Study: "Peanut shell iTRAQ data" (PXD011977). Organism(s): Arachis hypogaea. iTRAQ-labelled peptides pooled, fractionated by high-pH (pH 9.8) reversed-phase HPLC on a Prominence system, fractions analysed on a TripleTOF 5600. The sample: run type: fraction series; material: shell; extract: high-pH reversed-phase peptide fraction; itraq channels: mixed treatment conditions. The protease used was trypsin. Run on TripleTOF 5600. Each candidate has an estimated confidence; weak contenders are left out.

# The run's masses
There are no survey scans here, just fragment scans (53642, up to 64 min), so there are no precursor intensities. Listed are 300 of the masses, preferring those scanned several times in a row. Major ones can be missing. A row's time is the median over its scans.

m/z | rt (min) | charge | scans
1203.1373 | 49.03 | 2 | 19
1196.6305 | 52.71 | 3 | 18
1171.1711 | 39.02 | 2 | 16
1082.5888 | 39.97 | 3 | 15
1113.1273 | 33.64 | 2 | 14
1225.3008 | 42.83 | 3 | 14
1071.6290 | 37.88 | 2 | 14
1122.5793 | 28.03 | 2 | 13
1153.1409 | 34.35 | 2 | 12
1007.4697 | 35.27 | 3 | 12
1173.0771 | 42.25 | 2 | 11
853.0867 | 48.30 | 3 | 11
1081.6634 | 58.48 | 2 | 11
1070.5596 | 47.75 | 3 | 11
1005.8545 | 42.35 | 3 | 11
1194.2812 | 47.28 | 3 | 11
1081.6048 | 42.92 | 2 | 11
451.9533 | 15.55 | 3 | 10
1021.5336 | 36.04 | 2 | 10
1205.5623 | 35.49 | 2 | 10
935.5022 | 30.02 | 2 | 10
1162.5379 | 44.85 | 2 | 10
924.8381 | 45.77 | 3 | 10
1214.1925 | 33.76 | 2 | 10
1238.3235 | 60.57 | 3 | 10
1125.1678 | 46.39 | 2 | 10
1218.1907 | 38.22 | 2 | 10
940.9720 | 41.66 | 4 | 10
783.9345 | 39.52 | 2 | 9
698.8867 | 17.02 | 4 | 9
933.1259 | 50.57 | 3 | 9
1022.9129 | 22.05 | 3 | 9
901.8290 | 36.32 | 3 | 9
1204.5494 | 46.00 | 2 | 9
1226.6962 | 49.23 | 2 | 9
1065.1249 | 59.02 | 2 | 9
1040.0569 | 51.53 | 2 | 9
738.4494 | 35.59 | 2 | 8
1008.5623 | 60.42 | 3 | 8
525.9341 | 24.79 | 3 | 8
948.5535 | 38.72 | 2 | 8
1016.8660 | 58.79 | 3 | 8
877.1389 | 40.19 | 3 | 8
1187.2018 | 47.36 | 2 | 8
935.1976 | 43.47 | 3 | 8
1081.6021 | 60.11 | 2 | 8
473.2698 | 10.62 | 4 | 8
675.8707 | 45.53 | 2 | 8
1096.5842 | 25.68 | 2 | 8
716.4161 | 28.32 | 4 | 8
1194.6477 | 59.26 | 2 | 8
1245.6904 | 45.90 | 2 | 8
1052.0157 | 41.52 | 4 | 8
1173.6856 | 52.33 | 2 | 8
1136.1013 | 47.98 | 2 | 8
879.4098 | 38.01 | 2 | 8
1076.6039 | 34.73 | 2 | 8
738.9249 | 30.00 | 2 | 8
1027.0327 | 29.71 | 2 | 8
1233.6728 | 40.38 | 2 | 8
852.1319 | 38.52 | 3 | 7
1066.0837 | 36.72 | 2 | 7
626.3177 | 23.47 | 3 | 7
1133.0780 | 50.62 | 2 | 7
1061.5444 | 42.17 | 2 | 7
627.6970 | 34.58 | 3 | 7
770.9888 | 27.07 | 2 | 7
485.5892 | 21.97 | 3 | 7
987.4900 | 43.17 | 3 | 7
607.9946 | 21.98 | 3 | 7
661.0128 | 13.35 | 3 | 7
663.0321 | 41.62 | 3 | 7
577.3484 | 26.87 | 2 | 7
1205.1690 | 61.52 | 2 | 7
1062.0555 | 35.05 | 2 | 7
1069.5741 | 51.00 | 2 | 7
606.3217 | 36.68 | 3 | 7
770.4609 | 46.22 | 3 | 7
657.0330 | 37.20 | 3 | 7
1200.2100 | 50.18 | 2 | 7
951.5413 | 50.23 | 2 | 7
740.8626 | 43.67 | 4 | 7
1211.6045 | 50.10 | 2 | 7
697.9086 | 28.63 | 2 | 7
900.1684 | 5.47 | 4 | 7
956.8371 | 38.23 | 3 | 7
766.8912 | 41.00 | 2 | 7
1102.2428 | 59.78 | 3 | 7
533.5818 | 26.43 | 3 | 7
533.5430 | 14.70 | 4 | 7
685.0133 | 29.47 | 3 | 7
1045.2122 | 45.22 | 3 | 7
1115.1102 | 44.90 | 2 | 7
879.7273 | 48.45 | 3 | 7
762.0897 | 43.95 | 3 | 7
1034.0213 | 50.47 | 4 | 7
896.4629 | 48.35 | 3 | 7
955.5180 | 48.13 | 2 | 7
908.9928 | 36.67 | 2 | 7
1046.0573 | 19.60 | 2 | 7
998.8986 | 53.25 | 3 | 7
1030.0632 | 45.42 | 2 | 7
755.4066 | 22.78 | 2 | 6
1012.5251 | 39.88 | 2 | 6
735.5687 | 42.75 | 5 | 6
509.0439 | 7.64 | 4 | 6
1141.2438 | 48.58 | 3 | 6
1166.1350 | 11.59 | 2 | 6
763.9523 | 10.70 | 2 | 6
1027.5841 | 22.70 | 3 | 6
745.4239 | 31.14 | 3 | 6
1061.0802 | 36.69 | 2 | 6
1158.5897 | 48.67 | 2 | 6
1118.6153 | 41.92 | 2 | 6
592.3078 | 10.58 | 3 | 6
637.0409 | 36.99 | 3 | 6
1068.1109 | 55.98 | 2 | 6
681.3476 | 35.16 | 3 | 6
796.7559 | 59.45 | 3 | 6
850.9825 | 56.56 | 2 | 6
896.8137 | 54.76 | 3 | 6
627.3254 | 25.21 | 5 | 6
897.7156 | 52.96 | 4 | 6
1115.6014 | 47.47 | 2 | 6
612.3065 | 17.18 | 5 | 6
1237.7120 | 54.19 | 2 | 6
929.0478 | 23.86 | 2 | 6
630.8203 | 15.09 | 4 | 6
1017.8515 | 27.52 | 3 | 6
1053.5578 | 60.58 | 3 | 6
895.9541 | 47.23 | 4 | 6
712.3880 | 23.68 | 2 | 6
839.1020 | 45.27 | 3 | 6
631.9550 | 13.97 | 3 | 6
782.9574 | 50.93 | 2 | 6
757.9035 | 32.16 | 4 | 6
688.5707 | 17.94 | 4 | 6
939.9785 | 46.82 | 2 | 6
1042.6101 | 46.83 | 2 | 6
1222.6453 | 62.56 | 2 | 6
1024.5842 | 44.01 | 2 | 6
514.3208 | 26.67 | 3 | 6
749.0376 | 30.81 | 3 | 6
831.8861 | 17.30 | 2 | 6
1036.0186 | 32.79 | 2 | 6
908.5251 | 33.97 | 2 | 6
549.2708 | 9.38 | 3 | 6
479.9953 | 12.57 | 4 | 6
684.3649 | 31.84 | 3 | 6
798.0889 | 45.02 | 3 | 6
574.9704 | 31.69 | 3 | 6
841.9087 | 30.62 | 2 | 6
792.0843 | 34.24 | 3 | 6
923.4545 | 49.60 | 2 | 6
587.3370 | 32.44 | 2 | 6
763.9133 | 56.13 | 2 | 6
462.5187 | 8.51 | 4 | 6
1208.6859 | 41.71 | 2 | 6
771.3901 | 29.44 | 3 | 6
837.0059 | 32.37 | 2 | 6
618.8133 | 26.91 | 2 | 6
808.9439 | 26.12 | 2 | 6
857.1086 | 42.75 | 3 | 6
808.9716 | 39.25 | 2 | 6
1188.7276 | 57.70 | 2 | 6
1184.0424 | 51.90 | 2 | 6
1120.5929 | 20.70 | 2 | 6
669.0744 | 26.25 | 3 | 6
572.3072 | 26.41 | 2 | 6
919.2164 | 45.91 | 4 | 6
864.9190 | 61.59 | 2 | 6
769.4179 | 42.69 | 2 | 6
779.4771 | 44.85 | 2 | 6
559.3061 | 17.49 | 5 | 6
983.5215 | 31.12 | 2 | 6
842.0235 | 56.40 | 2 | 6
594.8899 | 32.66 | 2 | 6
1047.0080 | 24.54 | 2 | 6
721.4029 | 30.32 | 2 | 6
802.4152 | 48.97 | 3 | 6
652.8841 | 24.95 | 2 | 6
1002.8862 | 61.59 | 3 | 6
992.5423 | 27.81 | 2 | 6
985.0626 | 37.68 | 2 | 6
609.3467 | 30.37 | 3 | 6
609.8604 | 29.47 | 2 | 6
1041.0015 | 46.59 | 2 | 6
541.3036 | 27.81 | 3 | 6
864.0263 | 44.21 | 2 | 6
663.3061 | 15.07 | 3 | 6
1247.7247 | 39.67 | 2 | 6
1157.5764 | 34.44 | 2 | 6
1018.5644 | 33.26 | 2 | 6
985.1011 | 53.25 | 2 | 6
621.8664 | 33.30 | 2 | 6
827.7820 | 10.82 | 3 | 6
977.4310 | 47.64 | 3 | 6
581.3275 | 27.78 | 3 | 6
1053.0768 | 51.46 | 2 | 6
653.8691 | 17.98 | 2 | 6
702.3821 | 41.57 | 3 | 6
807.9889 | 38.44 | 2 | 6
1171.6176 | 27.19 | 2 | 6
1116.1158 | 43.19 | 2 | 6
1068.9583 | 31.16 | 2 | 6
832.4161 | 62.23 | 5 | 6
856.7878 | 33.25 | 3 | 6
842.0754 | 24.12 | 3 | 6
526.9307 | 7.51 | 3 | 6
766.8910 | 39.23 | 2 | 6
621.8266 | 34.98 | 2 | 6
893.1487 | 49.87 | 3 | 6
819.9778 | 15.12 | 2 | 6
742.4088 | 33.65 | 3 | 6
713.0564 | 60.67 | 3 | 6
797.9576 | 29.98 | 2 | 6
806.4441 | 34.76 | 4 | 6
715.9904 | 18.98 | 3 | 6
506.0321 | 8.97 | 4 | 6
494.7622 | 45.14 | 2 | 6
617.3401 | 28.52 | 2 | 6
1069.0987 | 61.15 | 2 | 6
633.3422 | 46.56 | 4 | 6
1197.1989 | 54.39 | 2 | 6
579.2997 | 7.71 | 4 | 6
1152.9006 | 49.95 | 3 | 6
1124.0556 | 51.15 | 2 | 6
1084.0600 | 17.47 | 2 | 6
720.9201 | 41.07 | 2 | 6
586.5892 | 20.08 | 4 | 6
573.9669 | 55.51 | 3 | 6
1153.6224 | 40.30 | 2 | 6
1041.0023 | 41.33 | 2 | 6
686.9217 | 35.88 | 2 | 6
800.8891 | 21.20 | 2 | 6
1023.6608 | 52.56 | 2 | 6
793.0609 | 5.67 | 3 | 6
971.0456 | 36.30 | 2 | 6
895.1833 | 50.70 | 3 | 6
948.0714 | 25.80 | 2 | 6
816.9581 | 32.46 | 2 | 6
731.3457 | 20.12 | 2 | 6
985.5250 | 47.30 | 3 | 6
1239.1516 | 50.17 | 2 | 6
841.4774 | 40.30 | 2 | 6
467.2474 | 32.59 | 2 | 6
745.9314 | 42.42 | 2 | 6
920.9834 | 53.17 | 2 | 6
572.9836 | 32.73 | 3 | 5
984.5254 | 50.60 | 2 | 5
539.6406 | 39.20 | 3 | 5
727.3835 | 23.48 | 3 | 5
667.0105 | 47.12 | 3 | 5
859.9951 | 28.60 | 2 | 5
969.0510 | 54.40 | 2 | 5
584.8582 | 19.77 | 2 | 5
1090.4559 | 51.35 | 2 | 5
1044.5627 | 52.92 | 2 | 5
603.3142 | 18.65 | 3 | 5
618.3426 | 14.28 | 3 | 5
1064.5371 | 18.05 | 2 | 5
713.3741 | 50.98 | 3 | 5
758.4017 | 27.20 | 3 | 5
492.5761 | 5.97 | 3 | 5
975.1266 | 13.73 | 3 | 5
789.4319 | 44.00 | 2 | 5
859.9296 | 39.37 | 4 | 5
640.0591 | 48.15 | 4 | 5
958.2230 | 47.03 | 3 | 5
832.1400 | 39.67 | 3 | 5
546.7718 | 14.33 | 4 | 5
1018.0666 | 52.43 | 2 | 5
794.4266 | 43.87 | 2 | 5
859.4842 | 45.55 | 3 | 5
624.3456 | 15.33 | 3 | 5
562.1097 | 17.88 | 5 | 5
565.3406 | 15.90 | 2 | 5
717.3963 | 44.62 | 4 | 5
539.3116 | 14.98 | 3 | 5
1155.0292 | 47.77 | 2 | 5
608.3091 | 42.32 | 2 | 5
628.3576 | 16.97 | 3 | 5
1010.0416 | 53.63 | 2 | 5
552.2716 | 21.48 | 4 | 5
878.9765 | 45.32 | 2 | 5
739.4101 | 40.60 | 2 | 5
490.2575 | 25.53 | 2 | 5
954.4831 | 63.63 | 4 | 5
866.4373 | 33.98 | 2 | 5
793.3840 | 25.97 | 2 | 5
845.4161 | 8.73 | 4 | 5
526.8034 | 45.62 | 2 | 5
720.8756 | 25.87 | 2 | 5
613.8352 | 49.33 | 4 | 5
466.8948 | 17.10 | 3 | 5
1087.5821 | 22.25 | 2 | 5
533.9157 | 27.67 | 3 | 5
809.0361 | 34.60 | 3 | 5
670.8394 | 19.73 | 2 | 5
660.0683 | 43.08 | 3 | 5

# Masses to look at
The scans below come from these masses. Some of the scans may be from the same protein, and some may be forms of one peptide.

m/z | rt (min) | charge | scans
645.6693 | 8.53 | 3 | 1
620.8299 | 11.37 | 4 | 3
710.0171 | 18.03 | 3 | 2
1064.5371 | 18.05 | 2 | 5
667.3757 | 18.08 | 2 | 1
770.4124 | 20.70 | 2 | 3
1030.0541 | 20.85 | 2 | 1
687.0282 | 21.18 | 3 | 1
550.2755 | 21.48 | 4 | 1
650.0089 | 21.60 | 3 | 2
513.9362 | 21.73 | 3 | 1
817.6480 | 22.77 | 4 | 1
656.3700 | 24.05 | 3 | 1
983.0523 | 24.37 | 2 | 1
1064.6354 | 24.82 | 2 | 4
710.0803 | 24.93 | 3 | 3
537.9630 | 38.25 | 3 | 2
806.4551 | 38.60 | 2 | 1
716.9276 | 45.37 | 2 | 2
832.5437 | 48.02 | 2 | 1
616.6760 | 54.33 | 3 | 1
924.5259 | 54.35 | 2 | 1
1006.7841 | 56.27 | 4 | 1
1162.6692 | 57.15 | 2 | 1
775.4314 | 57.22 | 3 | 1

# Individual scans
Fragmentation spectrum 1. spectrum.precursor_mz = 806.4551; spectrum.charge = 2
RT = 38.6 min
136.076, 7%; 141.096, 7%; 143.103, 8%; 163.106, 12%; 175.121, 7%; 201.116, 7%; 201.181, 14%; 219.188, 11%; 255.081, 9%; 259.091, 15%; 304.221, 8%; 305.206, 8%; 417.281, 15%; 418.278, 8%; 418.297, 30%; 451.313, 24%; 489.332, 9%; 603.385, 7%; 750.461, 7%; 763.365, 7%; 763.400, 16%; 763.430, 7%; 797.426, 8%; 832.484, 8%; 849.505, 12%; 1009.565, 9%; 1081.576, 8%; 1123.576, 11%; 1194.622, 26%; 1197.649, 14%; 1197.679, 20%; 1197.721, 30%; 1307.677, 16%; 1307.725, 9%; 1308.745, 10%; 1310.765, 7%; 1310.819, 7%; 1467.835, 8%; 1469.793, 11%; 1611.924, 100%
Ions assigned: 136.076 -> imm(Y); 175.121 -> y1+; 418.297 -> b1+; 489.332 -> b2+; 603.385 -> b3+; 763.400 -> y6+; 832.484 -> b5-NH3+; 849.505 -> b5+; 1009.565 -> y8+; 1123.576 -> y9+; 1194.622 -> y10+
Candidate sequences: {"(+304.21)-LANFVPLTNYR": "confident, 99%"}
Source protein: Tripeptidyl-peptidase 2 (Ahy_A09g042494, A0A445BG52)

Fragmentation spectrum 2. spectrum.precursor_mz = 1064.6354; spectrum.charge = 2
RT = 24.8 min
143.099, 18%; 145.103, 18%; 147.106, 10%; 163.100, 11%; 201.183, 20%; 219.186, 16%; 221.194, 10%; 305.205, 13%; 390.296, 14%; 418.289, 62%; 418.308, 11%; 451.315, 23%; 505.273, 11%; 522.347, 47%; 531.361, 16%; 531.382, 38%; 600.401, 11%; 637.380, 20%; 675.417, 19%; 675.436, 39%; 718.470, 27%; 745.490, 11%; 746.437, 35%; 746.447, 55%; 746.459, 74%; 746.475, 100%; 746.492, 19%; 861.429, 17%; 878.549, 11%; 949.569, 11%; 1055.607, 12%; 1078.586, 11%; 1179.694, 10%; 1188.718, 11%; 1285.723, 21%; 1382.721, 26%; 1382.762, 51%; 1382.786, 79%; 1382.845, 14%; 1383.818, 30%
Ions assigned: 390.296 -> a1+; 418.289 -> b1+; 451.315 -> y1+; 505.273 -> int PPPAAA; 522.347 -> y2+; 531.382 -> b2+; 600.401 -> b3-H2O+; 637.380 -> y3+; 675.436 -> b4+; 718.470 -> a5+; 746.475 -> b5+; 949.569 -> y7+; 1055.607 -> precursor-H2O++; 1179.694 -> b10+; 1285.723 -> y11+; 1382.786 -> y12+
Candidate sequences: {"(+304.21)-LLSGAPPPAAAGALDAK(+304.21)": "confident, 99%"}
Source protein: Major facilitator superfamily (MFS) profile domain-containing protein (Ahy_A06g030758, A0A445CXA7)

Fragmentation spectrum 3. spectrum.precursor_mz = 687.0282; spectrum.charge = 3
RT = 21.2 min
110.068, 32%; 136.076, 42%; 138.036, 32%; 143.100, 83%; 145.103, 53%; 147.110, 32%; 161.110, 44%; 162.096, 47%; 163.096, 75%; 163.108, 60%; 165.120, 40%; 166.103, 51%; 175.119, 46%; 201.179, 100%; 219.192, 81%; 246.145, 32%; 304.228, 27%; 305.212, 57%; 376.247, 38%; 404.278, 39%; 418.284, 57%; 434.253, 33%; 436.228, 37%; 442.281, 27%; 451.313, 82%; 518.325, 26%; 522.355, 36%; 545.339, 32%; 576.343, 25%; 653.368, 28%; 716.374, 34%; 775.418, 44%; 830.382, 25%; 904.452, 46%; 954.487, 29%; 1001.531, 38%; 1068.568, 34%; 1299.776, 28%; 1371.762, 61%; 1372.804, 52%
Ions assigned: 175.119 -> y1+; 305.212 -> tag ion; 404.278 -> b1+; 442.281 -> y4+; 518.325 -> b2+; 775.418 -> b4+; 904.452 -> b5+
Candidate sequences: {"(+304.21)-VNQEEIVLDGSEAPVR": "probable, 90%"}
Source protein: Tripeptidyl-peptidase 2 (Ahy_A09g042494, A0A445BG52)

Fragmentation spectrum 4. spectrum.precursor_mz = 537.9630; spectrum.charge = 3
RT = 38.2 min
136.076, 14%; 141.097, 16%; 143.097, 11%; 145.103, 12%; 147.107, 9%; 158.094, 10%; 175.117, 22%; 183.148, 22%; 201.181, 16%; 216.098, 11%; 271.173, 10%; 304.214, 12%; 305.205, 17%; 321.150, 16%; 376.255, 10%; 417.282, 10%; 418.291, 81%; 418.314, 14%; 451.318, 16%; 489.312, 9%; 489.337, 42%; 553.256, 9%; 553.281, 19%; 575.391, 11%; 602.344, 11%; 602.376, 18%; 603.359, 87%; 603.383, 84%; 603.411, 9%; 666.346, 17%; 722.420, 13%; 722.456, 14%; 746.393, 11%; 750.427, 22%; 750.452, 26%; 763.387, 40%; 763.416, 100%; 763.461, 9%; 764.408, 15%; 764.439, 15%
The same neutral mass as scan 1, in a different charge state and at about the same time. Recurring here: that scan's b1+, b2+, b3+, y1+ and y6+.
Ions assigned: 136.076 -> imm(Y); 158.094 -> y1-NH3+; 175.117 -> y1+; 216.098 -> int TN; 321.150 -> y2-NH3+; 418.291 -> b1+; 489.337 -> b2+; 553.281 -> y4+; 575.391 -> a3+; 603.383 -> b3+; 666.346 -> y5+; 722.456 -> a4+; 746.393 -> y6-NH3+; 750.452 -> b4+; 763.416 -> y6+
Candidate sequences: {"(+304.21)-LANFVPLTNYR": "confident, 99%"}
Source protein: Tripeptidyl-peptidase 2 (Ahy_A09g042494, A0A445BG52)

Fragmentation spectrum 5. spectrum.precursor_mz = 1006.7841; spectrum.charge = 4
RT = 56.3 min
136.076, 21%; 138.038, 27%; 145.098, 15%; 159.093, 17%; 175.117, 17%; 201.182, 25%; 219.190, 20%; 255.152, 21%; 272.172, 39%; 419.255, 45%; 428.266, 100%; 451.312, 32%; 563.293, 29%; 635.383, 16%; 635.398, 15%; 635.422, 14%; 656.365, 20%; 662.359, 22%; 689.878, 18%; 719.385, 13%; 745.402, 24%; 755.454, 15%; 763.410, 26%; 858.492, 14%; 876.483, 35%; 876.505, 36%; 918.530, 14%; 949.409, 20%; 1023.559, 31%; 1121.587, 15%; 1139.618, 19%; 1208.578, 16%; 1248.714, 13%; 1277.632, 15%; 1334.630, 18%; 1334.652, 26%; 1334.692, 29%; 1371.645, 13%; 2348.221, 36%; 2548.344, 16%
Ions assigned: 136.076 -> imm(Y); 175.117 -> y1+; 272.172 -> y2+; 428.266 -> y4+; 563.293 -> b2+; 656.365 -> y6+; 662.359 -> b3+; 745.402 -> b4-H2O+; 755.454 -> y7+; 763.410 -> b4+; 858.492 -> b5-H2O+; 876.505 -> b5+; 1023.559 -> b6+; 1121.587 -> y34+++; 1277.632 -> y12+; 1334.652 -> y13+; 2348.221 -> b20+; 2548.344 -> b22+
Candidate sequences: {"(+304.21)-EEVTLFLGNAGTAMRPLTAAVTAAGGNTSYVLDGVPR": "probable, 90%"}
Source protein: 3-phosphoshikimate 1-carboxyvinyltransferase (Ahy_A02g006334, A0A445E9D3)

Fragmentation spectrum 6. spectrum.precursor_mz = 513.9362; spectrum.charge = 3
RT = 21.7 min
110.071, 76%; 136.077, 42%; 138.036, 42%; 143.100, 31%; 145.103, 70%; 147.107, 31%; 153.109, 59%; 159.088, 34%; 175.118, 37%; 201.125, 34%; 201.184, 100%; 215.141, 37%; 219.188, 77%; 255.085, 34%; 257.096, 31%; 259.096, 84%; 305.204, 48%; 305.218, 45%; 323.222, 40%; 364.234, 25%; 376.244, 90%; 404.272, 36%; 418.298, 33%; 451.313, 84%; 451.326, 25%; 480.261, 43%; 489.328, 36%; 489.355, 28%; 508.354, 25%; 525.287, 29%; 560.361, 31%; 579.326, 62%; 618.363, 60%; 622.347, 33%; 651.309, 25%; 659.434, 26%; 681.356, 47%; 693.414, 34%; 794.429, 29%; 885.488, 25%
Ions assigned: 136.077 -> imm(Y); 175.118 -> y1+; 480.261 -> y4+; 579.326 -> y5+
Candidate sequences: {"(+304.21)-DDDVVIVAAYR": "likely, 65%"}
Source protein: acetyl-CoA C-acyltransferase (Ahy_A02g007440, A0A445EC89), if the peptide is right

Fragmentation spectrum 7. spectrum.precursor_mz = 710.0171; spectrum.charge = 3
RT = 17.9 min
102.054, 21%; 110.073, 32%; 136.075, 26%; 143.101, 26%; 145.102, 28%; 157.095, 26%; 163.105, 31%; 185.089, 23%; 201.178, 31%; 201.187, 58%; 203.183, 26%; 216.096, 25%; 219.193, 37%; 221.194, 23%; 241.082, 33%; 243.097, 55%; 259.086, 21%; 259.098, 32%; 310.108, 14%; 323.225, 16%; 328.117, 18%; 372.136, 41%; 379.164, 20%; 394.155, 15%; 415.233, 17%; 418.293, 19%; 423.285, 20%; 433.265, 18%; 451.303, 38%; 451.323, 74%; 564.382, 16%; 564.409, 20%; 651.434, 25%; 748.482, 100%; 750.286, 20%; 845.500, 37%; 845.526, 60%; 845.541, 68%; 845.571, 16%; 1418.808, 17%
Ions assigned: 102.054 -> imm(E); 136.075 -> imm(Y); 243.097 -> b2+; 372.136 -> b3+; 379.164 -> int SQY; 451.323 -> y1+; 564.409 -> y2+; 651.434 -> y3+; 748.482 -> y4+; 750.286 -> b6+; 845.541 -> y5+
Candidate sequences: {"(+42.01)-AEESQYETTTTPPSLK(+304.21)": "confident, 99%"}
Source protein: Major facilitator superfamily (MFS) profile domain-containing protein (Ahy_A06g030758, A0A445CXA7)

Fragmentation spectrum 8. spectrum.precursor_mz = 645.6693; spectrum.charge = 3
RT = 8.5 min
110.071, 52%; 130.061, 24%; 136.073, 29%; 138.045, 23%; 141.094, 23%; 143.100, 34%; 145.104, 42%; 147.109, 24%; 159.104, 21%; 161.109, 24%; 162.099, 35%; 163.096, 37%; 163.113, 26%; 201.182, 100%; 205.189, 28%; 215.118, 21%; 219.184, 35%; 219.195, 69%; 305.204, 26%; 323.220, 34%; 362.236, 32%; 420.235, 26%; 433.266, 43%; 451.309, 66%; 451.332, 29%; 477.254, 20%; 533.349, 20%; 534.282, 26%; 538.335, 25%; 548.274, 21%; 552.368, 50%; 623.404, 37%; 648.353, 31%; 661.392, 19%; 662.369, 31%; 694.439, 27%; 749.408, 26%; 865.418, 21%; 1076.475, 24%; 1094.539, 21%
Ions assigned: 362.236 -> b1+; 433.266 -> b2+; 451.309 -> y1+; 552.368 -> y2+; 623.404 -> y3+; 662.369 -> b4+; 694.439 -> y4+; 749.408 -> b5+; 1094.539 -> b8+
Candidate sequences: {"(+304.21)-GAQTSDETFAATK(+304.21)": "confident, 99%"}
Source protein: 3-hydroxybutyryl-CoA dehydrogenase (Ahy_B03g066181, A0A445A3D5)

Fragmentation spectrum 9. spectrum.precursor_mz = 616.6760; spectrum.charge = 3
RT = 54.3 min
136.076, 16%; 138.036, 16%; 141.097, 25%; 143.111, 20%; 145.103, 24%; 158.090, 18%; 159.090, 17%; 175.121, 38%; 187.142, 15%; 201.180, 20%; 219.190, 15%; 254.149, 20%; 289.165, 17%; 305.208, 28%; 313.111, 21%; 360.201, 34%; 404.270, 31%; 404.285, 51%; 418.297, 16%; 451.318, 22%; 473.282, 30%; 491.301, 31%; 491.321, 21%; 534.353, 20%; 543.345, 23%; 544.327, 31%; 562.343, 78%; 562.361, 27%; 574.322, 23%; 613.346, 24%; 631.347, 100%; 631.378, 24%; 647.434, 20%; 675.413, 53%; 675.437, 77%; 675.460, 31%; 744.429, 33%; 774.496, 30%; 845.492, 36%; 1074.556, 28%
Ions assigned: 158.090 -> y1-NH3+; 175.121 -> y1+; 289.165 -> y3+; 360.201 -> y4+; 404.285 -> b1+; 473.282 -> y5+; 491.321 -> b2+; 534.353 -> a3+; 562.343 -> b3+; 574.322 -> y6+; 613.346 -> y7-H2O+; 631.347 -> y7+; 675.437 -> b4+; 744.429 -> y8+; 774.496 -> b5+; 845.492 -> y9+; 1074.556 -> y11+
Candidate sequences: {"(+304.21)-VSALVNDTIGTLAGGR": "confident, 99%"}
Source protein: Phosphotransferase (Ahy_A03g014503, A0A445DXW4)

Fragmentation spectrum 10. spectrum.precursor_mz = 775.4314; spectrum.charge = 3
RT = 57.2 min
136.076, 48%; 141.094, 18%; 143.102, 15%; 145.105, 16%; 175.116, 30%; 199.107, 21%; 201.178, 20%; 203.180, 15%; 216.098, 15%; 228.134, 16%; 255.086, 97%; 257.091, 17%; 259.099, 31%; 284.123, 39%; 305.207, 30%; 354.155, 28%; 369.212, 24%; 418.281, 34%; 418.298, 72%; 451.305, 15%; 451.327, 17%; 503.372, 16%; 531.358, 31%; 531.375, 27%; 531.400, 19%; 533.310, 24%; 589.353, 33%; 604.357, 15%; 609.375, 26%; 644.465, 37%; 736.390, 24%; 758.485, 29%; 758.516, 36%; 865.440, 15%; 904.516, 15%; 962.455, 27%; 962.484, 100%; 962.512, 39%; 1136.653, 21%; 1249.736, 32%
Ions assigned: 136.076 -> imm(Y); 175.116 -> y1+; 284.123 -> int PEG; 418.298 -> b1+; 531.375 -> b2+; 644.465 -> b3+; 736.390 -> y6+; 758.516 -> b4+; 865.440 -> y7+; 962.484 -> y8+; 1136.653 -> b7+; 1249.736 -> b8+
Candidate sequences: {"(+304.21)-LLLNYTNLIPEGLYLDR": "confident, 99%"}
Source protein: ABC1 atypical kinase-like domain-containing protein (Ahy_B10g106113, A0A444X9V4)

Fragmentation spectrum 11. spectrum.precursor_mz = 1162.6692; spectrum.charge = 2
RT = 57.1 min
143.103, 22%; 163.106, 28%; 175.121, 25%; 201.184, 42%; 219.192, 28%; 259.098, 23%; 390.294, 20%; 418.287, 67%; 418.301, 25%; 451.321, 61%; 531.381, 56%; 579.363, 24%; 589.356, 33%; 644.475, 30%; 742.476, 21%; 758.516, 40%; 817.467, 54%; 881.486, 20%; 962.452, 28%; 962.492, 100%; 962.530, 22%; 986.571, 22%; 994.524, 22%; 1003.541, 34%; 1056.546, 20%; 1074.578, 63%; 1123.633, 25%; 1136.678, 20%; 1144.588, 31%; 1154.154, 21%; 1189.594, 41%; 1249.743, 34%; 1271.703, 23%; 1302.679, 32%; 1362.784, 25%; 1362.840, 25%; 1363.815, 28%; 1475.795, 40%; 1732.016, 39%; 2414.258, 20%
The same neutral mass as scan 10, at another charge and at about the same time. Shared peaks include scan 10's b1+, b2+, b3+, b4+, b7+, b8+, y1+ and y8+.
Ions assigned: 175.121 -> y1+; 418.301 -> b1+; 531.381 -> b2+; 644.475 -> b3+; 758.516 -> b4+; 962.492 -> y8+; 1136.678 -> b7+; 1154.154 -> precursor-NH3++; 1249.743 -> b8+; 1302.679 -> y11+; 1362.840 -> b9+
Candidate sequences: {"(+304.21)-LLLNYTNLIPEGLYLDR": "confident, 99%"}
Source protein: ABC1 atypical kinase-like domain-containing protein (Ahy_B10g106113, A0A444X9V4)

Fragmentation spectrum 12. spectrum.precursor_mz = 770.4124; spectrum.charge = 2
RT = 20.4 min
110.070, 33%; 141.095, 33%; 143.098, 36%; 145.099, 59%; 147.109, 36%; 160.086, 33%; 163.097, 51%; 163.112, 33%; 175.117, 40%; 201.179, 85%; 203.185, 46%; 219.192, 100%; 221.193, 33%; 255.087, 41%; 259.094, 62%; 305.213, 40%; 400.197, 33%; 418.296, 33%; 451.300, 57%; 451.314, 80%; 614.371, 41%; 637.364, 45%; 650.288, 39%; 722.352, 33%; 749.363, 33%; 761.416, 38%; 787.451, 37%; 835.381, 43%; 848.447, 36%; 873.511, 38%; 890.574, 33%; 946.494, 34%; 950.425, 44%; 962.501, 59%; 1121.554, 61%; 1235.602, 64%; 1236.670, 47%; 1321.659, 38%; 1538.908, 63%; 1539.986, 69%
Ions assigned: 175.117 -> y1+; 305.213 -> tag ion; 650.288 -> b3+; 749.363 -> b4+; 761.416 -> precursor-H2O++; 873.511 -> y8-NH3+
Candidate sequences: {"(+304.21)-DDDVVIVAAYR": "probable, 90%"}
Source protein: acetyl-CoA C-acyltransferase (Ahy_A02g007440, A0A445EC89)

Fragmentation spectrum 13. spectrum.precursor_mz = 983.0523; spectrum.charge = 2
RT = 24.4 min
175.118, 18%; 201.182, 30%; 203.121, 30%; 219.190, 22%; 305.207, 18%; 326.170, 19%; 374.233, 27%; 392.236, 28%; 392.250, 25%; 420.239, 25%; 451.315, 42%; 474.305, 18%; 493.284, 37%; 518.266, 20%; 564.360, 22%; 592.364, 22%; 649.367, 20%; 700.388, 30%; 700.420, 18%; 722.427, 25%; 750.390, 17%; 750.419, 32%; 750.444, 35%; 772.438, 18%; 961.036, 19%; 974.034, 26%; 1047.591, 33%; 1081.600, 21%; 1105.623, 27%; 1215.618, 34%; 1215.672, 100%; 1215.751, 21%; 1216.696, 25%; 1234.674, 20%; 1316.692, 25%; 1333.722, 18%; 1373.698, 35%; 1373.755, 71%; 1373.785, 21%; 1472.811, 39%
Ions assigned: 175.118 -> y1+; 326.170 -> int PEV; 392.250 -> b1+; 474.305 -> y4+; 493.284 -> b2+; 564.360 -> a3+; 592.364 -> b3+; 700.388 -> y6+; 750.419 -> b5+; 974.034 -> precursor-H2O++; 1047.591 -> y9+; 1081.600 -> b8+; 1215.672 -> y11+; 1373.755 -> y13+; 1472.811 -> y14+
Candidate sequences: {"(+304.21)-STVGTPAYIAPEVLSR": "confident, 99%"}
Source protein: non-specific serine/threonine protein kinase (Ahy_A08g041035, A0A445C1F4)

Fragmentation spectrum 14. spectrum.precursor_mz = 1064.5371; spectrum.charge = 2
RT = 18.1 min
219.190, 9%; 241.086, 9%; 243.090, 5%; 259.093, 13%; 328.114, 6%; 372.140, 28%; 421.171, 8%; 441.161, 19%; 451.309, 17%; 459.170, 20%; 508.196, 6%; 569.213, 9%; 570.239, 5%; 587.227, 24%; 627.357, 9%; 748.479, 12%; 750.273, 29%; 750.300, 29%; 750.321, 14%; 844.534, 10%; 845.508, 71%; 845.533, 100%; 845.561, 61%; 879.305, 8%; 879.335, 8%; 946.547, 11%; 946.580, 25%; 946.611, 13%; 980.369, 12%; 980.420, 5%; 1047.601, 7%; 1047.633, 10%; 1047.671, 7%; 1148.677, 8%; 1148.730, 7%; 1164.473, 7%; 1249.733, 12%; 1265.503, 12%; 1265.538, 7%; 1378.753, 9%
Same neutral mass as scan 7, at another charge and at about the same time. Recurring here: that scan's b3+, b6+, y4+ and y5+.
Ions assigned: 259.093 -> int EE; 372.140 -> b3+; 421.171 -> int QYE; 441.161 -> b4-H2O+; 451.309 -> y1+; 459.170 -> b4+; 569.213 -> b5-H2O+; 587.227 -> b5+; 748.479 -> y4+; 750.300 -> b6+; 845.533 -> y5+; 879.335 -> b7+; 946.580 -> y6+; 980.369 -> b8+; 1047.633 -> y7+; 1148.677 -> y8+; 1164.473 -> b10-H2O+; 1249.733 -> y9+; 1265.503 -> b11-H2O+; 1378.753 -> y10+
Candidate sequences: {"(+42.01)-AEESQYETTTTPPSLK(+304.21)": "confident, 99%"}
Source protein: Major facilitator superfamily (MFS) profile domain-containing protein (Ahy_A06g030758, A0A445CXA7)

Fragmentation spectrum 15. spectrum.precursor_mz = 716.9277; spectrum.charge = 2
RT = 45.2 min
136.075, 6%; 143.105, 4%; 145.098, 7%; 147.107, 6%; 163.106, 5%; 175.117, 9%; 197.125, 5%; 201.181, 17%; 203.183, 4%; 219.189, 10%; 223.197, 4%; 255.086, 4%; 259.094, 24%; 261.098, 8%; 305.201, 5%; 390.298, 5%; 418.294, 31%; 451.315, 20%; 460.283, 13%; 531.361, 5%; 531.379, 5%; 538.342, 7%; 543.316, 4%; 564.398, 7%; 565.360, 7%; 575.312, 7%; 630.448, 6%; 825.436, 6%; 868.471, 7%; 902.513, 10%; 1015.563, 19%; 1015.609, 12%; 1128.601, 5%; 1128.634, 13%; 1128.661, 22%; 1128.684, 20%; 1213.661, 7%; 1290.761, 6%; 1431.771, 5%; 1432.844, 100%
Ions assigned: 175.117 -> y1+; 390.298 -> a1+; 418.294 -> b1+; 460.283 -> y4+; 531.379 -> b2+; 575.312 -> y5+; 630.448 -> b3+; 1015.563 -> y9+
Candidate sequences: {"(+304.21)-LLVVEDLTAR": "confident, 99%"}
Source protein: UPF0235 protein (Ahy_B09g099417, A0A444XTN0)

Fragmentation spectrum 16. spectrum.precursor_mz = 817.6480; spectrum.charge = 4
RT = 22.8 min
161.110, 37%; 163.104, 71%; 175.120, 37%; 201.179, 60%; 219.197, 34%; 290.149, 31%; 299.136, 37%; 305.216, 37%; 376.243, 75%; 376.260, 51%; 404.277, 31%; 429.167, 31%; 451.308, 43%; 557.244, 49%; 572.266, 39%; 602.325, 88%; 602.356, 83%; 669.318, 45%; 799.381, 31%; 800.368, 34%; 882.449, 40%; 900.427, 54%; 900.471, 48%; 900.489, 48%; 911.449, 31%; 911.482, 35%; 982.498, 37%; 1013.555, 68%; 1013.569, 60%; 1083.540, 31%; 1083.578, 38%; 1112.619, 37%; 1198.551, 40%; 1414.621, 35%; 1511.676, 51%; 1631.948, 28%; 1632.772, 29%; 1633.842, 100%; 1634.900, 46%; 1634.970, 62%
Ions assigned: 175.120 -> y1+; 290.149 -> y2+; 299.136 -> int PSN; 376.243 -> b1+; 602.356 -> b3+; 669.318 -> y5+; 882.449 -> b6-H2O+; 900.471 -> b6+; 911.449 -> y7+; 982.498 -> y8+; 1013.555 -> b7+; 1083.540 -> y9+; 1112.619 -> b8+; 1198.551 -> y10+; 1414.621 -> y12+; 1511.676 -> y13+
Candidate sequences: {"(+304.21)-APEPSNLVGSGNEISPTDDTAIEIHEDR": "confident, 99%"}
Source protein: LisH domain-containing protein (Ahy_A04g017132, A0A445DA44)

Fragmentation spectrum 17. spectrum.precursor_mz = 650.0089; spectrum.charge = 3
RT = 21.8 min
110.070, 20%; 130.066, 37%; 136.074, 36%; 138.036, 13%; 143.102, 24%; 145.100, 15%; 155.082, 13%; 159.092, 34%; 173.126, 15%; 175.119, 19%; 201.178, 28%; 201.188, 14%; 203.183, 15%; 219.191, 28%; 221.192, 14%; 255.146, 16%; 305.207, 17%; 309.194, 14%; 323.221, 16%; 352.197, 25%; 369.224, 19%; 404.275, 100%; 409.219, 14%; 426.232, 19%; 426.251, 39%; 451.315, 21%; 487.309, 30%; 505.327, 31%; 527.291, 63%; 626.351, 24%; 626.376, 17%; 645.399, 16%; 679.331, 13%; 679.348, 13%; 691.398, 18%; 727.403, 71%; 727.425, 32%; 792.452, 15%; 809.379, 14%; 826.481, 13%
Ions assigned: 155.082 -> int GP; 159.092 -> imm(W); 175.119 -> y1+; 255.146 -> y2-NH3+; 352.197 -> y3-NH3+; 369.224 -> y3+; 404.275 -> b1+; 409.219 -> y4-NH3+; 426.251 -> y4+; 487.309 -> b2-H2O+; 505.327 -> b2+; 527.291 -> y5+; 626.351 -> y6+; 691.398 -> b3+; 727.403 -> y7+; 792.452 -> b4+; 826.481 -> y8+
Candidate sequences: {"(+304.21)-VTWTENSVTVTGPPR": "confident, 99%"}
Source protein: 3-phosphoshikimate 1-carboxyvinyltransferase (Ahy_A02g006334, A0A445E9D3)

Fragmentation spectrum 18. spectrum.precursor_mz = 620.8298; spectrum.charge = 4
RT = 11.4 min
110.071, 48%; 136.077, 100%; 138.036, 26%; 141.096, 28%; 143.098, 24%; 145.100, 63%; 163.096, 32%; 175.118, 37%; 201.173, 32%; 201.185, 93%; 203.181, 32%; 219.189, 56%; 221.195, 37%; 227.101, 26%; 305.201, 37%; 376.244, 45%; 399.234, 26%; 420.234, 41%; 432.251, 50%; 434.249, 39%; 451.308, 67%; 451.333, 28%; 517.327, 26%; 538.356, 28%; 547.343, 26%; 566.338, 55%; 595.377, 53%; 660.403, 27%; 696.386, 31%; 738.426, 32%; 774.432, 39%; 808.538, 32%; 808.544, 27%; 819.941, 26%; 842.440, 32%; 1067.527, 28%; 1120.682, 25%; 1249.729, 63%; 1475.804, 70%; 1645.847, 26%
Ions assigned: 136.077 -> imm(Y); 376.244 -> b1+; 451.308 -> y1+; 517.327 -> b4++; 566.338 -> y2+; 738.426 -> b8++; 808.544 -> b2+; 819.941 -> b9++; 842.440 -> y4+; 1120.682 -> b5+; 1249.729 -> b6+; 1475.804 -> b8+
Candidate sequences: {"(+304.21)-AK(+304.21)PQSEPEYFEDK(+304.21)": "confident, 99%"}
Source protein: Protein HEAT INTOLERANT 4-like (Ahy_B03g063484, A0A444ZXA3)

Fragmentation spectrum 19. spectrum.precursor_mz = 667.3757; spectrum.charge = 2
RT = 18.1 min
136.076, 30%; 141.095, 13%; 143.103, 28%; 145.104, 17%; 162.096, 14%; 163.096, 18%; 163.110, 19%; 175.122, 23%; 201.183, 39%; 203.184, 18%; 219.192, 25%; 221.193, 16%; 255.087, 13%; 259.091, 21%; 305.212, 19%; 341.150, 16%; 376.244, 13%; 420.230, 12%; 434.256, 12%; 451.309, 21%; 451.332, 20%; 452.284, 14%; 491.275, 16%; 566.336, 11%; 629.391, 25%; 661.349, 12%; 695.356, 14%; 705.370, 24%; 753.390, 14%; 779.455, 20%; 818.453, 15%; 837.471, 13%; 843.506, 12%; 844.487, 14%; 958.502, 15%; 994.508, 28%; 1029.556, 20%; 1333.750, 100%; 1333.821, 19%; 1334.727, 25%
Ions assigned: 175.122 -> y1+; 305.212 -> tag ion; 376.244 -> b1+; 491.275 -> b2+; 629.391 -> y5+; 705.370 -> b4+; 818.453 -> b5+; 843.506 -> y7+; 958.502 -> y8+; 1333.750 -> precursor+
Candidate sequences: {"(+304.21)-ADVDIVIER": "confident, 99%"}
Source protein: Paladin (Ahy_B06g080845, A0A444YJC2)

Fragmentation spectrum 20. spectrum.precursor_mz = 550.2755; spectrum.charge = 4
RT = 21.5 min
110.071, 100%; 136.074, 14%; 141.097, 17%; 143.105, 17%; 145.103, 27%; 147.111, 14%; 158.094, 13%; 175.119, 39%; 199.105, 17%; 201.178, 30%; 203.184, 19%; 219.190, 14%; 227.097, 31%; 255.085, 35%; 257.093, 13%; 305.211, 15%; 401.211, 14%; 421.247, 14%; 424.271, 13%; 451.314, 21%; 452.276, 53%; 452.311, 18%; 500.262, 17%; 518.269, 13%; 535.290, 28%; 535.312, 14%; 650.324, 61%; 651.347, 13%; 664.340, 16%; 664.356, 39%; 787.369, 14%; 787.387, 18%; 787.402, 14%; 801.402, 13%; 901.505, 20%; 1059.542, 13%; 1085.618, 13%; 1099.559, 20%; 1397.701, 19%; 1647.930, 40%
Ions assigned: 110.071 -> imm(H); 158.094 -> y1-NH3+; 175.119 -> y1+; 305.211 -> tag ion; 401.211 -> b4++; 421.247 -> y3+; 452.276 -> b1+; 518.269 -> y4-NH3+; 535.290 -> y4+; 650.324 -> y5+; 664.356 -> b3+; 787.387 -> y6+; 801.402 -> b4+; 1099.559 -> precursor++; 1397.701 -> y12+
Candidate sequences: {"(+304.21)-FPDHPEIGTLHDNFVR": "probable, 90%"}
Source protein: Long-chain-fatty-acid--CoA ligase (Ahy_B05g078614, A0A444Z7I1)

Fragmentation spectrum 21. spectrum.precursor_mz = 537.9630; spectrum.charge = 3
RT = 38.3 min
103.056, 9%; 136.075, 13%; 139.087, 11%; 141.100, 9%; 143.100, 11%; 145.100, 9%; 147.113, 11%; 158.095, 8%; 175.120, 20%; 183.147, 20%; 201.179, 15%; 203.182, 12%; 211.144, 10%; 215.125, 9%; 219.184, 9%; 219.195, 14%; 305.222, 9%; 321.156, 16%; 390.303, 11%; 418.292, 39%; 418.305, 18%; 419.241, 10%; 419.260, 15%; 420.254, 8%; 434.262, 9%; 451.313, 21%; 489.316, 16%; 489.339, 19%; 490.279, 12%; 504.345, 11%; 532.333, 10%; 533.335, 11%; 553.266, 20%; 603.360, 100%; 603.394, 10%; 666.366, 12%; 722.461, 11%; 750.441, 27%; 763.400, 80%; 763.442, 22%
Same precursor as scan 4 and at about the same time. Shared peaks include that scan's b1+, b2+, b4+, y1+ and y6+.
Ions assigned: 136.075 -> imm(Y); 158.095 -> y1-NH3+; 175.120 -> y1+; 321.156 -> y2-NH3+; 390.303 -> a1+; 418.292 -> b1+; 489.339 -> b2+; 553.266 -> y4+; 666.366 -> y5+; 750.441 -> b4+; 763.400 -> y6+
Candidate sequences: {"(+304.21)-LANFVPLTNYR": "confident, 99%"}
Source protein: Tripeptidyl-peptidase 2 (Ahy_A09g042494, A0A445BG52)

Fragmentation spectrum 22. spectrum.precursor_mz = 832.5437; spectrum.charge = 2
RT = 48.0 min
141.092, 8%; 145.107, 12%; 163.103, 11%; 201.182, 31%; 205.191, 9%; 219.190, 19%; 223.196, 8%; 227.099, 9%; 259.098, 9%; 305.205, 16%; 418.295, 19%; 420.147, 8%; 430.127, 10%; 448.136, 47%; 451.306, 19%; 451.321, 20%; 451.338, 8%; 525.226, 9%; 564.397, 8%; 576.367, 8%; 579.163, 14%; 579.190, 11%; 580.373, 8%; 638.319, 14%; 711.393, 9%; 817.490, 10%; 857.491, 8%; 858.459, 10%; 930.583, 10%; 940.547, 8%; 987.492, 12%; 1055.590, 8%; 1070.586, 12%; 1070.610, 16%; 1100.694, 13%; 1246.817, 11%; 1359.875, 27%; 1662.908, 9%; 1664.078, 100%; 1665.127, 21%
Ions assigned: 418.295 -> b1+; 451.321 -> y1+; 564.397 -> y2+; 576.367 -> b3+; 930.583 -> b7+; 1100.694 -> b9+; 1246.817 -> y10+; 1664.078 -> precursor+
Candidate sequences: {"(+304.21)-LSAAGILGILK(+304.21)": "probable, 90%"}
Source protein: Phosphotransferase (Ahy_A03g014503, A0A445DXW4)

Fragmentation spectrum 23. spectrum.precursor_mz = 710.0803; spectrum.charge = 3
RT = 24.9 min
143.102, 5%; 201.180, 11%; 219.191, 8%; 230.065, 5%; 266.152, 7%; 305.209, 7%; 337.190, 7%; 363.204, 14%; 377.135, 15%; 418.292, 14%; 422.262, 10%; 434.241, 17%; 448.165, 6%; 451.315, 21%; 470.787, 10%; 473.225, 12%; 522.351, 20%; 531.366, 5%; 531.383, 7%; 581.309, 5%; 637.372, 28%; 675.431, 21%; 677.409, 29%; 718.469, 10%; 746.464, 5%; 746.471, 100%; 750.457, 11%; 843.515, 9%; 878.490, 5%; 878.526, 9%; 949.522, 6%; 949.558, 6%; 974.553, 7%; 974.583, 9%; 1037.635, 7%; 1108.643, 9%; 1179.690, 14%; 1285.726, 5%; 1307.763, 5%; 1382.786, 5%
Same neutral mass as scan 2, at another charge and at about the same time. Shared peaks include scan 2's b5+, b10+, y1+, y2+, y3+, y7+, y11+ and y12+.
Ions assigned: 305.209 -> tag ion; 418.292 -> b1+; 451.315 -> y1+; 522.351 -> y2+; 531.383 -> b2+; 637.372 -> y3+; 675.431 -> b4+; 718.469 -> a5+; 746.471 -> b5+; 750.457 -> y4+; 843.515 -> b6+; 878.526 -> y6+; 949.558 -> y7+; 1037.635 -> b8+; 1108.643 -> b9+; 1179.690 -> b10+; 1285.726 -> y11+; 1307.763 -> b12+; 1382.786 -> y12+
Candidate sequences: {"(+304.21)-LLSGAPPPAAAGALDAK(+304.21)": "confident, 99%"}
Source protein: Major facilitator superfamily (MFS) profile domain-containing protein (Ahy_A06g030758, A0A445CXA7)

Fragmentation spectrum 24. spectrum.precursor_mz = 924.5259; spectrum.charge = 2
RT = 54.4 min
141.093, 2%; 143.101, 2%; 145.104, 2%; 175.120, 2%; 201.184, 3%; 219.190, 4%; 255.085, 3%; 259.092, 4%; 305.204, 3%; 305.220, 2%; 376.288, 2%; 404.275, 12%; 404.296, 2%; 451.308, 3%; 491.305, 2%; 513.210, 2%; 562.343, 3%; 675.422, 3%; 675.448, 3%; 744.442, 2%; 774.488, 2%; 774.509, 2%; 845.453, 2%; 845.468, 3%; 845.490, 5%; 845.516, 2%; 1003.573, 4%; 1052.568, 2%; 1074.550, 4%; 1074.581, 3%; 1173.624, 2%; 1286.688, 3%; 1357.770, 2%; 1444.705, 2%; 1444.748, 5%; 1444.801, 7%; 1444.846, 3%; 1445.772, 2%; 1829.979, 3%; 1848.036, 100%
Same neutral mass as scan 9, in a different charge state and at about the same time. Shared peaks include that scan's b1+, b3+, b4+, b5+, y1+, y8+, y9+ and y11+.
Ions assigned: 175.120 -> y1+; 376.288 -> a1+; 404.275 -> b1+; 491.305 -> b2+; 562.343 -> b3+; 675.422 -> b4+; 744.442 -> y8+; 774.509 -> b5+; 845.490 -> y9+; 1003.573 -> b7+; 1074.550 -> y11+; 1173.624 -> y12+; 1286.688 -> y13+; 1357.770 -> y14+; 1444.801 -> y15+
Candidate sequences: {"(+304.21)-VSALVNDTIGTLAGGR": "confident, 99%"}
Source protein: Phosphotransferase (Ahy_A03g014503, A0A445DXW4)

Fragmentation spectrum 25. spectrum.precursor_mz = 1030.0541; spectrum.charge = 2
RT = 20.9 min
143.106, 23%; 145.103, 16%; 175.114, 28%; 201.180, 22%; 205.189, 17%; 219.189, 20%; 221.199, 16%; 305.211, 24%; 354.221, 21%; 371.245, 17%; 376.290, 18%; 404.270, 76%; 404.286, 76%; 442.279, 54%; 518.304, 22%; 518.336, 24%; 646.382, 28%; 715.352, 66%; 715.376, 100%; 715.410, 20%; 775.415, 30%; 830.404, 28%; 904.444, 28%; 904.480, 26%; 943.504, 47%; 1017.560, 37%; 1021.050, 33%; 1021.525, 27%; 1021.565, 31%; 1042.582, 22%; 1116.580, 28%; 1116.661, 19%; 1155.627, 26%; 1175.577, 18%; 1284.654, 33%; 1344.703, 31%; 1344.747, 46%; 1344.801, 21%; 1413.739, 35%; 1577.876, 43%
Same neutral mass as scan 3, in a different charge state and at about the same time. Shared peaks include that scan's b1+, b2+, b4+ and y4+.
Ions assigned: 354.221 -> y3-NH3+; 371.245 -> y3+; 376.290 -> a1+; 404.286 -> b1+; 442.279 -> y4+; 518.336 -> b2+; 646.382 -> b3+; 715.376 -> y7+; 775.415 -> b4+; 830.404 -> y8+; 904.480 -> b5+; 943.504 -> y9+; 1017.560 -> b6+; 1021.050 -> precursor-H2O++; 1021.525 -> precursor-NH3++; 1155.627 -> y11+; 1344.747 -> b9+; 1413.739 -> y13+
Candidate sequences: {"(+304.21)-VNQEEIVLDGSEAPVR": "confident, 99%"}
Source protein: Tripeptidyl-peptidase 2 (Ahy_A09g042494, A0A445BG52)

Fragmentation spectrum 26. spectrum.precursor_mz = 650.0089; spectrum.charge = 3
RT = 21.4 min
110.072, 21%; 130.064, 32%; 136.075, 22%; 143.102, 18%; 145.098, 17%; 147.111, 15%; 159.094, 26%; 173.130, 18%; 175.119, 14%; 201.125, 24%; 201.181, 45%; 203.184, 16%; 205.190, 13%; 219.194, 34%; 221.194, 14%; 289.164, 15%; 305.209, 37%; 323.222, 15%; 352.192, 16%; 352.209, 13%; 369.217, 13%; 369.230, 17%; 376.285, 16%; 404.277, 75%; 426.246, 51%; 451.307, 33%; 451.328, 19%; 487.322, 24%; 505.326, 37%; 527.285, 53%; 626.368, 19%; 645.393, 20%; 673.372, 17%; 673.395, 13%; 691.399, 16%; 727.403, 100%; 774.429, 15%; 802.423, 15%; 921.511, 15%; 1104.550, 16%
The same precursor as scan 17 and at about the same time. Recurring here: that scan's b1+, b2+, b3+, y1+, y3+, y4+, y5+ and y7+.
Ions assigned: 159.094 -> imm(W); 175.119 -> y1+; 352.192 -> y3-NH3+; 369.230 -> y3+; 376.285 -> a1+; 404.277 -> b1+; 426.246 -> y4+; 487.322 -> b2-H2O+; 505.326 -> b2+; 527.285 -> y5+; 626.368 -> y6+; 673.395 -> b3-H2O+; 691.399 -> b3+; 727.403 -> y7+; 921.511 -> b5+; 1104.550 -> b7-H2O+
Candidate sequences: {"(+304.21)-VTWTENSVTVTGPPR": "confident, 99%"}
Source protein: 3-phosphoshikimate 1-carboxyvinyltransferase (Ahy_A02g006334, A0A445E9D3)

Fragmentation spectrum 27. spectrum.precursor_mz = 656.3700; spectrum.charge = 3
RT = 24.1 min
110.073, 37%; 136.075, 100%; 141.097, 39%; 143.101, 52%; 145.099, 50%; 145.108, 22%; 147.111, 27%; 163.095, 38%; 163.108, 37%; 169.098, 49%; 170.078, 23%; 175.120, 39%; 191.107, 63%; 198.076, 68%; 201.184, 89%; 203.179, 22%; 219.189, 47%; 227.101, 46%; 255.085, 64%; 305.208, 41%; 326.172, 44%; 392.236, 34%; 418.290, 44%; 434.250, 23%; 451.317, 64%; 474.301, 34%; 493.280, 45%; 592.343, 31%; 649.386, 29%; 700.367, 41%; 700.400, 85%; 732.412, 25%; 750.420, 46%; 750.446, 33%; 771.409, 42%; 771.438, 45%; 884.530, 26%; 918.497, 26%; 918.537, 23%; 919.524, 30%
Ions assigned: 136.075 -> imm(Y); 175.120 -> y1+; 326.172 -> int PEV; 434.250 -> y8-NH3++; 474.301 -> y4+; 649.386 -> b4+; 700.400 -> y6+; 732.412 -> b5-H2O+; 750.420 -> b5+; 771.438 -> y7+; 884.530 -> y8+; 918.537 -> b7+
Candidate sequences: {"(+304.21)-STVGTPAYIAPEVLSR isolated at M+2": "confident, 99%"}
Source protein: non-specific serine/threonine protein kinase (Ahy_A08g041035, A0A445C1F4)

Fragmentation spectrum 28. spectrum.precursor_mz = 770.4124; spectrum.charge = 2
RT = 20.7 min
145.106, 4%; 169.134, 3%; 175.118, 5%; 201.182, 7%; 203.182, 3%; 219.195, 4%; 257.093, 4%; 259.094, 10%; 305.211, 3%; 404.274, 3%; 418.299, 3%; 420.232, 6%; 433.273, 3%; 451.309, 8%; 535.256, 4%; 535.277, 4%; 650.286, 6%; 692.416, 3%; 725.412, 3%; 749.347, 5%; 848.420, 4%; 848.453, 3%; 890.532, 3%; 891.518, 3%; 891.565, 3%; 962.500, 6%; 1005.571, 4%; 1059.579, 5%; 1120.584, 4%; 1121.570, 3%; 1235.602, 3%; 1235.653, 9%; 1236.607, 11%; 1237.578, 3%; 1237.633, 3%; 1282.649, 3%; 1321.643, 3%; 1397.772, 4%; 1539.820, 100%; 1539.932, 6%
The same precursor as scan 12 and at about the same time. The peaks in common include that scan's b3+, b4+ and y1+.
Ions assigned: 175.118 -> y1+; 305.211 -> tag ion; 420.232 -> b1+; 535.256 -> b2+; 650.286 -> b3+; 692.416 -> y6+; 749.347 -> b4+; 848.420 -> b5+; 890.532 -> y8+; 1005.571 -> y9+; 1120.584 -> y10+; 1539.820 -> precursor+
Candidate sequences: {"(+304.21)-DDDVVIVAAYR": "confident, 99%"}
Source protein: acetyl-CoA C-acyltransferase (Ahy_A02g007440, A0A445EC89)

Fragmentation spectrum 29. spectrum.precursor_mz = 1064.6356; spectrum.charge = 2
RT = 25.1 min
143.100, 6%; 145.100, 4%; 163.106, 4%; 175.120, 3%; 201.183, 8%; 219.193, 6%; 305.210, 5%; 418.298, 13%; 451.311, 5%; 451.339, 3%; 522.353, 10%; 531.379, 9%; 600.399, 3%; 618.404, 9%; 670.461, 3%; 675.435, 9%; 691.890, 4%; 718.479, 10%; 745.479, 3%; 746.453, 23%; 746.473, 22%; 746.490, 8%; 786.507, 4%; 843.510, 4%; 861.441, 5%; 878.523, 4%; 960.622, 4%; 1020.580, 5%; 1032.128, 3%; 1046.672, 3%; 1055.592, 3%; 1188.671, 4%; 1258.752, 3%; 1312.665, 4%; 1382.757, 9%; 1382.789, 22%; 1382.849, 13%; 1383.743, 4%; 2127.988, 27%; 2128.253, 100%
Same precursor as scan 2 and at about the same time. Shared peaks include scan 2's b1+, b2+, b4+, b5+, y1+, y2+ and y12+.
Ions assigned: 305.210 -> tag ion; 418.298 -> b1+; 451.311 -> y1+; 522.353 -> y2+; 531.379 -> b2+; 600.399 -> b3-H2O+; 618.404 -> b3+; 675.435 -> b4+; 691.890 -> y12++; 746.473 -> b5+; 843.510 -> b6+; 878.523 -> y6+; 1020.580 -> y8+; 1188.671 -> y10+; 1382.789 -> y12+; 2128.253 -> precursor+
Candidate sequences: {"(+304.21)-LLSGAPPPAAAGALDAK(+304.21)": "confident, 99%"}
Source protein: Major facilitator superfamily (MFS) profile domain-containing protein (Ahy_A06g030758, A0A445CXA7)

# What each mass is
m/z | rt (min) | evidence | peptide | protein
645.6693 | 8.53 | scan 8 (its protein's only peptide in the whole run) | (+304.21)-GAQTSDETFAATK(+304.21) | 3-hydroxybutyryl-CoA dehydrogenase (A0A445A3D5) (rests on one peptide)
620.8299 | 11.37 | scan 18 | (+304.21)-AK(+304.21)PQSEPEYFEDK(+304.21) | Protein HEAT INTOLERANT 4-like (A0A444ZXA3)
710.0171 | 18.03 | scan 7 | (+42.01)-AEESQYETTTTPPSLK(+304.21) | Major facilitator superfamily (MFS) profile domain-containing protein (A0A445CXA7)
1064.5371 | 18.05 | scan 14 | (+42.01)-AEESQYETTTTPPSLK(+304.21) | Major facilitator superfamily (MFS) profile domain-containing protein (A0A445CXA7)
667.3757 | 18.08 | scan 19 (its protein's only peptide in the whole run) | (+304.21)-ADVDIVIER | Paladin (A0A444YJC2) (rests on one peptide)
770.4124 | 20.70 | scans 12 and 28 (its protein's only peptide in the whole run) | (+304.21)-DDDVVIVAAYR | acetyl-CoA C-acyltransferase (A0A445EC89) (rests on one peptide)
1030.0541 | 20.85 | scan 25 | (+304.21)-VNQEEIVLDGSEAPVR | Tripeptidyl-peptidase 2 (A0A445BG52)
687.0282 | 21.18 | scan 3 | (+304.21)-VNQEEIVLDGSEAPVR | Tripeptidyl-peptidase 2 (A0A445BG52)
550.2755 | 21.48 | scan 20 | (+304.21)-FPDHPEIGTLHDNFVR | Long-chain-fatty-acid--CoA ligase (A0A444Z7I1)
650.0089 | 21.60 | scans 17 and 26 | (+304.21)-VTWTENSVTVTGPPR | 3-phosphoshikimate 1-carboxyvinyltransferase (A0A445E9D3)
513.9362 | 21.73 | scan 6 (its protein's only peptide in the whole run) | (+304.21)-DDDVVIVAAYR (uncertain) | acetyl-CoA C-acyltransferase (A0A445EC89), if the peptide is right (rests on one peptide)
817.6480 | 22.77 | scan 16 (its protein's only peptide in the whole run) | (+304.21)-APEPSNLVGSGNEISPTDDTAIEIHEDR | LisH domain-containing protein (A0A445DA44) (rests on one peptide)
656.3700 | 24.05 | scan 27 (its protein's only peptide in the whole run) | (+304.21)-STVGTPAYIAPEVLSR isolated at M+2 | non-specific serine/threonine protein kinase (A0A445C1F4) (rests on one peptide)
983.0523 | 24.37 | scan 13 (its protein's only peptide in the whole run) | (+304.21)-STVGTPAYIAPEVLSR | non-specific serine/threonine protein kinase (A0A445C1F4) (rests on one peptide)
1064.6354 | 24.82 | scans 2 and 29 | (+304.21)-LLSGAPPPAAAGALDAK(+304.21) | Major facilitator superfamily (MFS) profile domain-containing protein (A0A445CXA7)
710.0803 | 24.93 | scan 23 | (+304.21)-LLSGAPPPAAAGALDAK(+304.21) | Major facilitator superfamily (MFS) profile domain-containing protein (A0A445CXA7)
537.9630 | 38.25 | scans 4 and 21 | (+304.21)-LANFVPLTNYR | Tripeptidyl-peptidase 2 (A0A445BG52)
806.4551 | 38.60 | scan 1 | (+304.21)-LANFVPLTNYR | Tripeptidyl-peptidase 2 (A0A445BG52)
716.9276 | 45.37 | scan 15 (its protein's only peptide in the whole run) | (+304.21)-LLVVEDLTAR | UPF0235 protein (A0A444XTN0) (rests on one peptide)
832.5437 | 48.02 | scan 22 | (+304.21)-LSAAGILGILK(+304.21) | Phosphotransferase (A0A445DXW4)
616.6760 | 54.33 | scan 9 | (+304.21)-VSALVNDTIGTLAGGR | Phosphotransferase (A0A445DXW4)
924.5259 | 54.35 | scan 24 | (+304.21)-VSALVNDTIGTLAGGR | Phosphotransferase (A0A445DXW4)
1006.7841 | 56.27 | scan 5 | (+304.21)-EEVTLFLGNAGTAMRPLTAAVTAAGGNTSYVLDGVPR | 3-phosphoshikimate 1-carboxyvinyltransferase (A0A445E9D3)
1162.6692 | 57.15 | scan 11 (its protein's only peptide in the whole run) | (+304.21)-LLLNYTNLIPEGLYLDR | ABC1 atypical kinase-like domain-containing protein (A0A444X9V4) (rests on one peptide)
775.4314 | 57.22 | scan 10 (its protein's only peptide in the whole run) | (+304.21)-LLLNYTNLIPEGLYLDR | ABC1 atypical kinase-like domain-containing protein (A0A444X9V4) (rests on one peptide)

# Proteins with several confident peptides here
- Scans 1, 3, 4, 21 and 25: 2 peptides of Tripeptidyl-peptidase 2 (Ahy_A09g042494, A0A445BG52). These scans cover residues 330-340 and 881-896 of its 1391 residues.
- Scans 2, 7, 14, 23 and 29: 2 peptides of Major facilitator superfamily (MFS) profile domain-containing protein (Ahy_A06g030758, A0A445CXA7). These scans cover residues 2-17 and 68-84 of its 1181 residues.
- Scans 5, 17 and 26: 2 peptides of 3-phosphoshikimate 1-carboxyvinyltransferase (Ahy_A02g006334, A0A445E9D3). These scans cover residues 173-209 and 379-393 of its 526 residues.
- Scans 9, 22 and 24: 2 peptides of Phosphotransferase (Ahy_A03g014503, A0A445DXW4). These scans cover residues 272-287 and 457-467 of its 546 residues.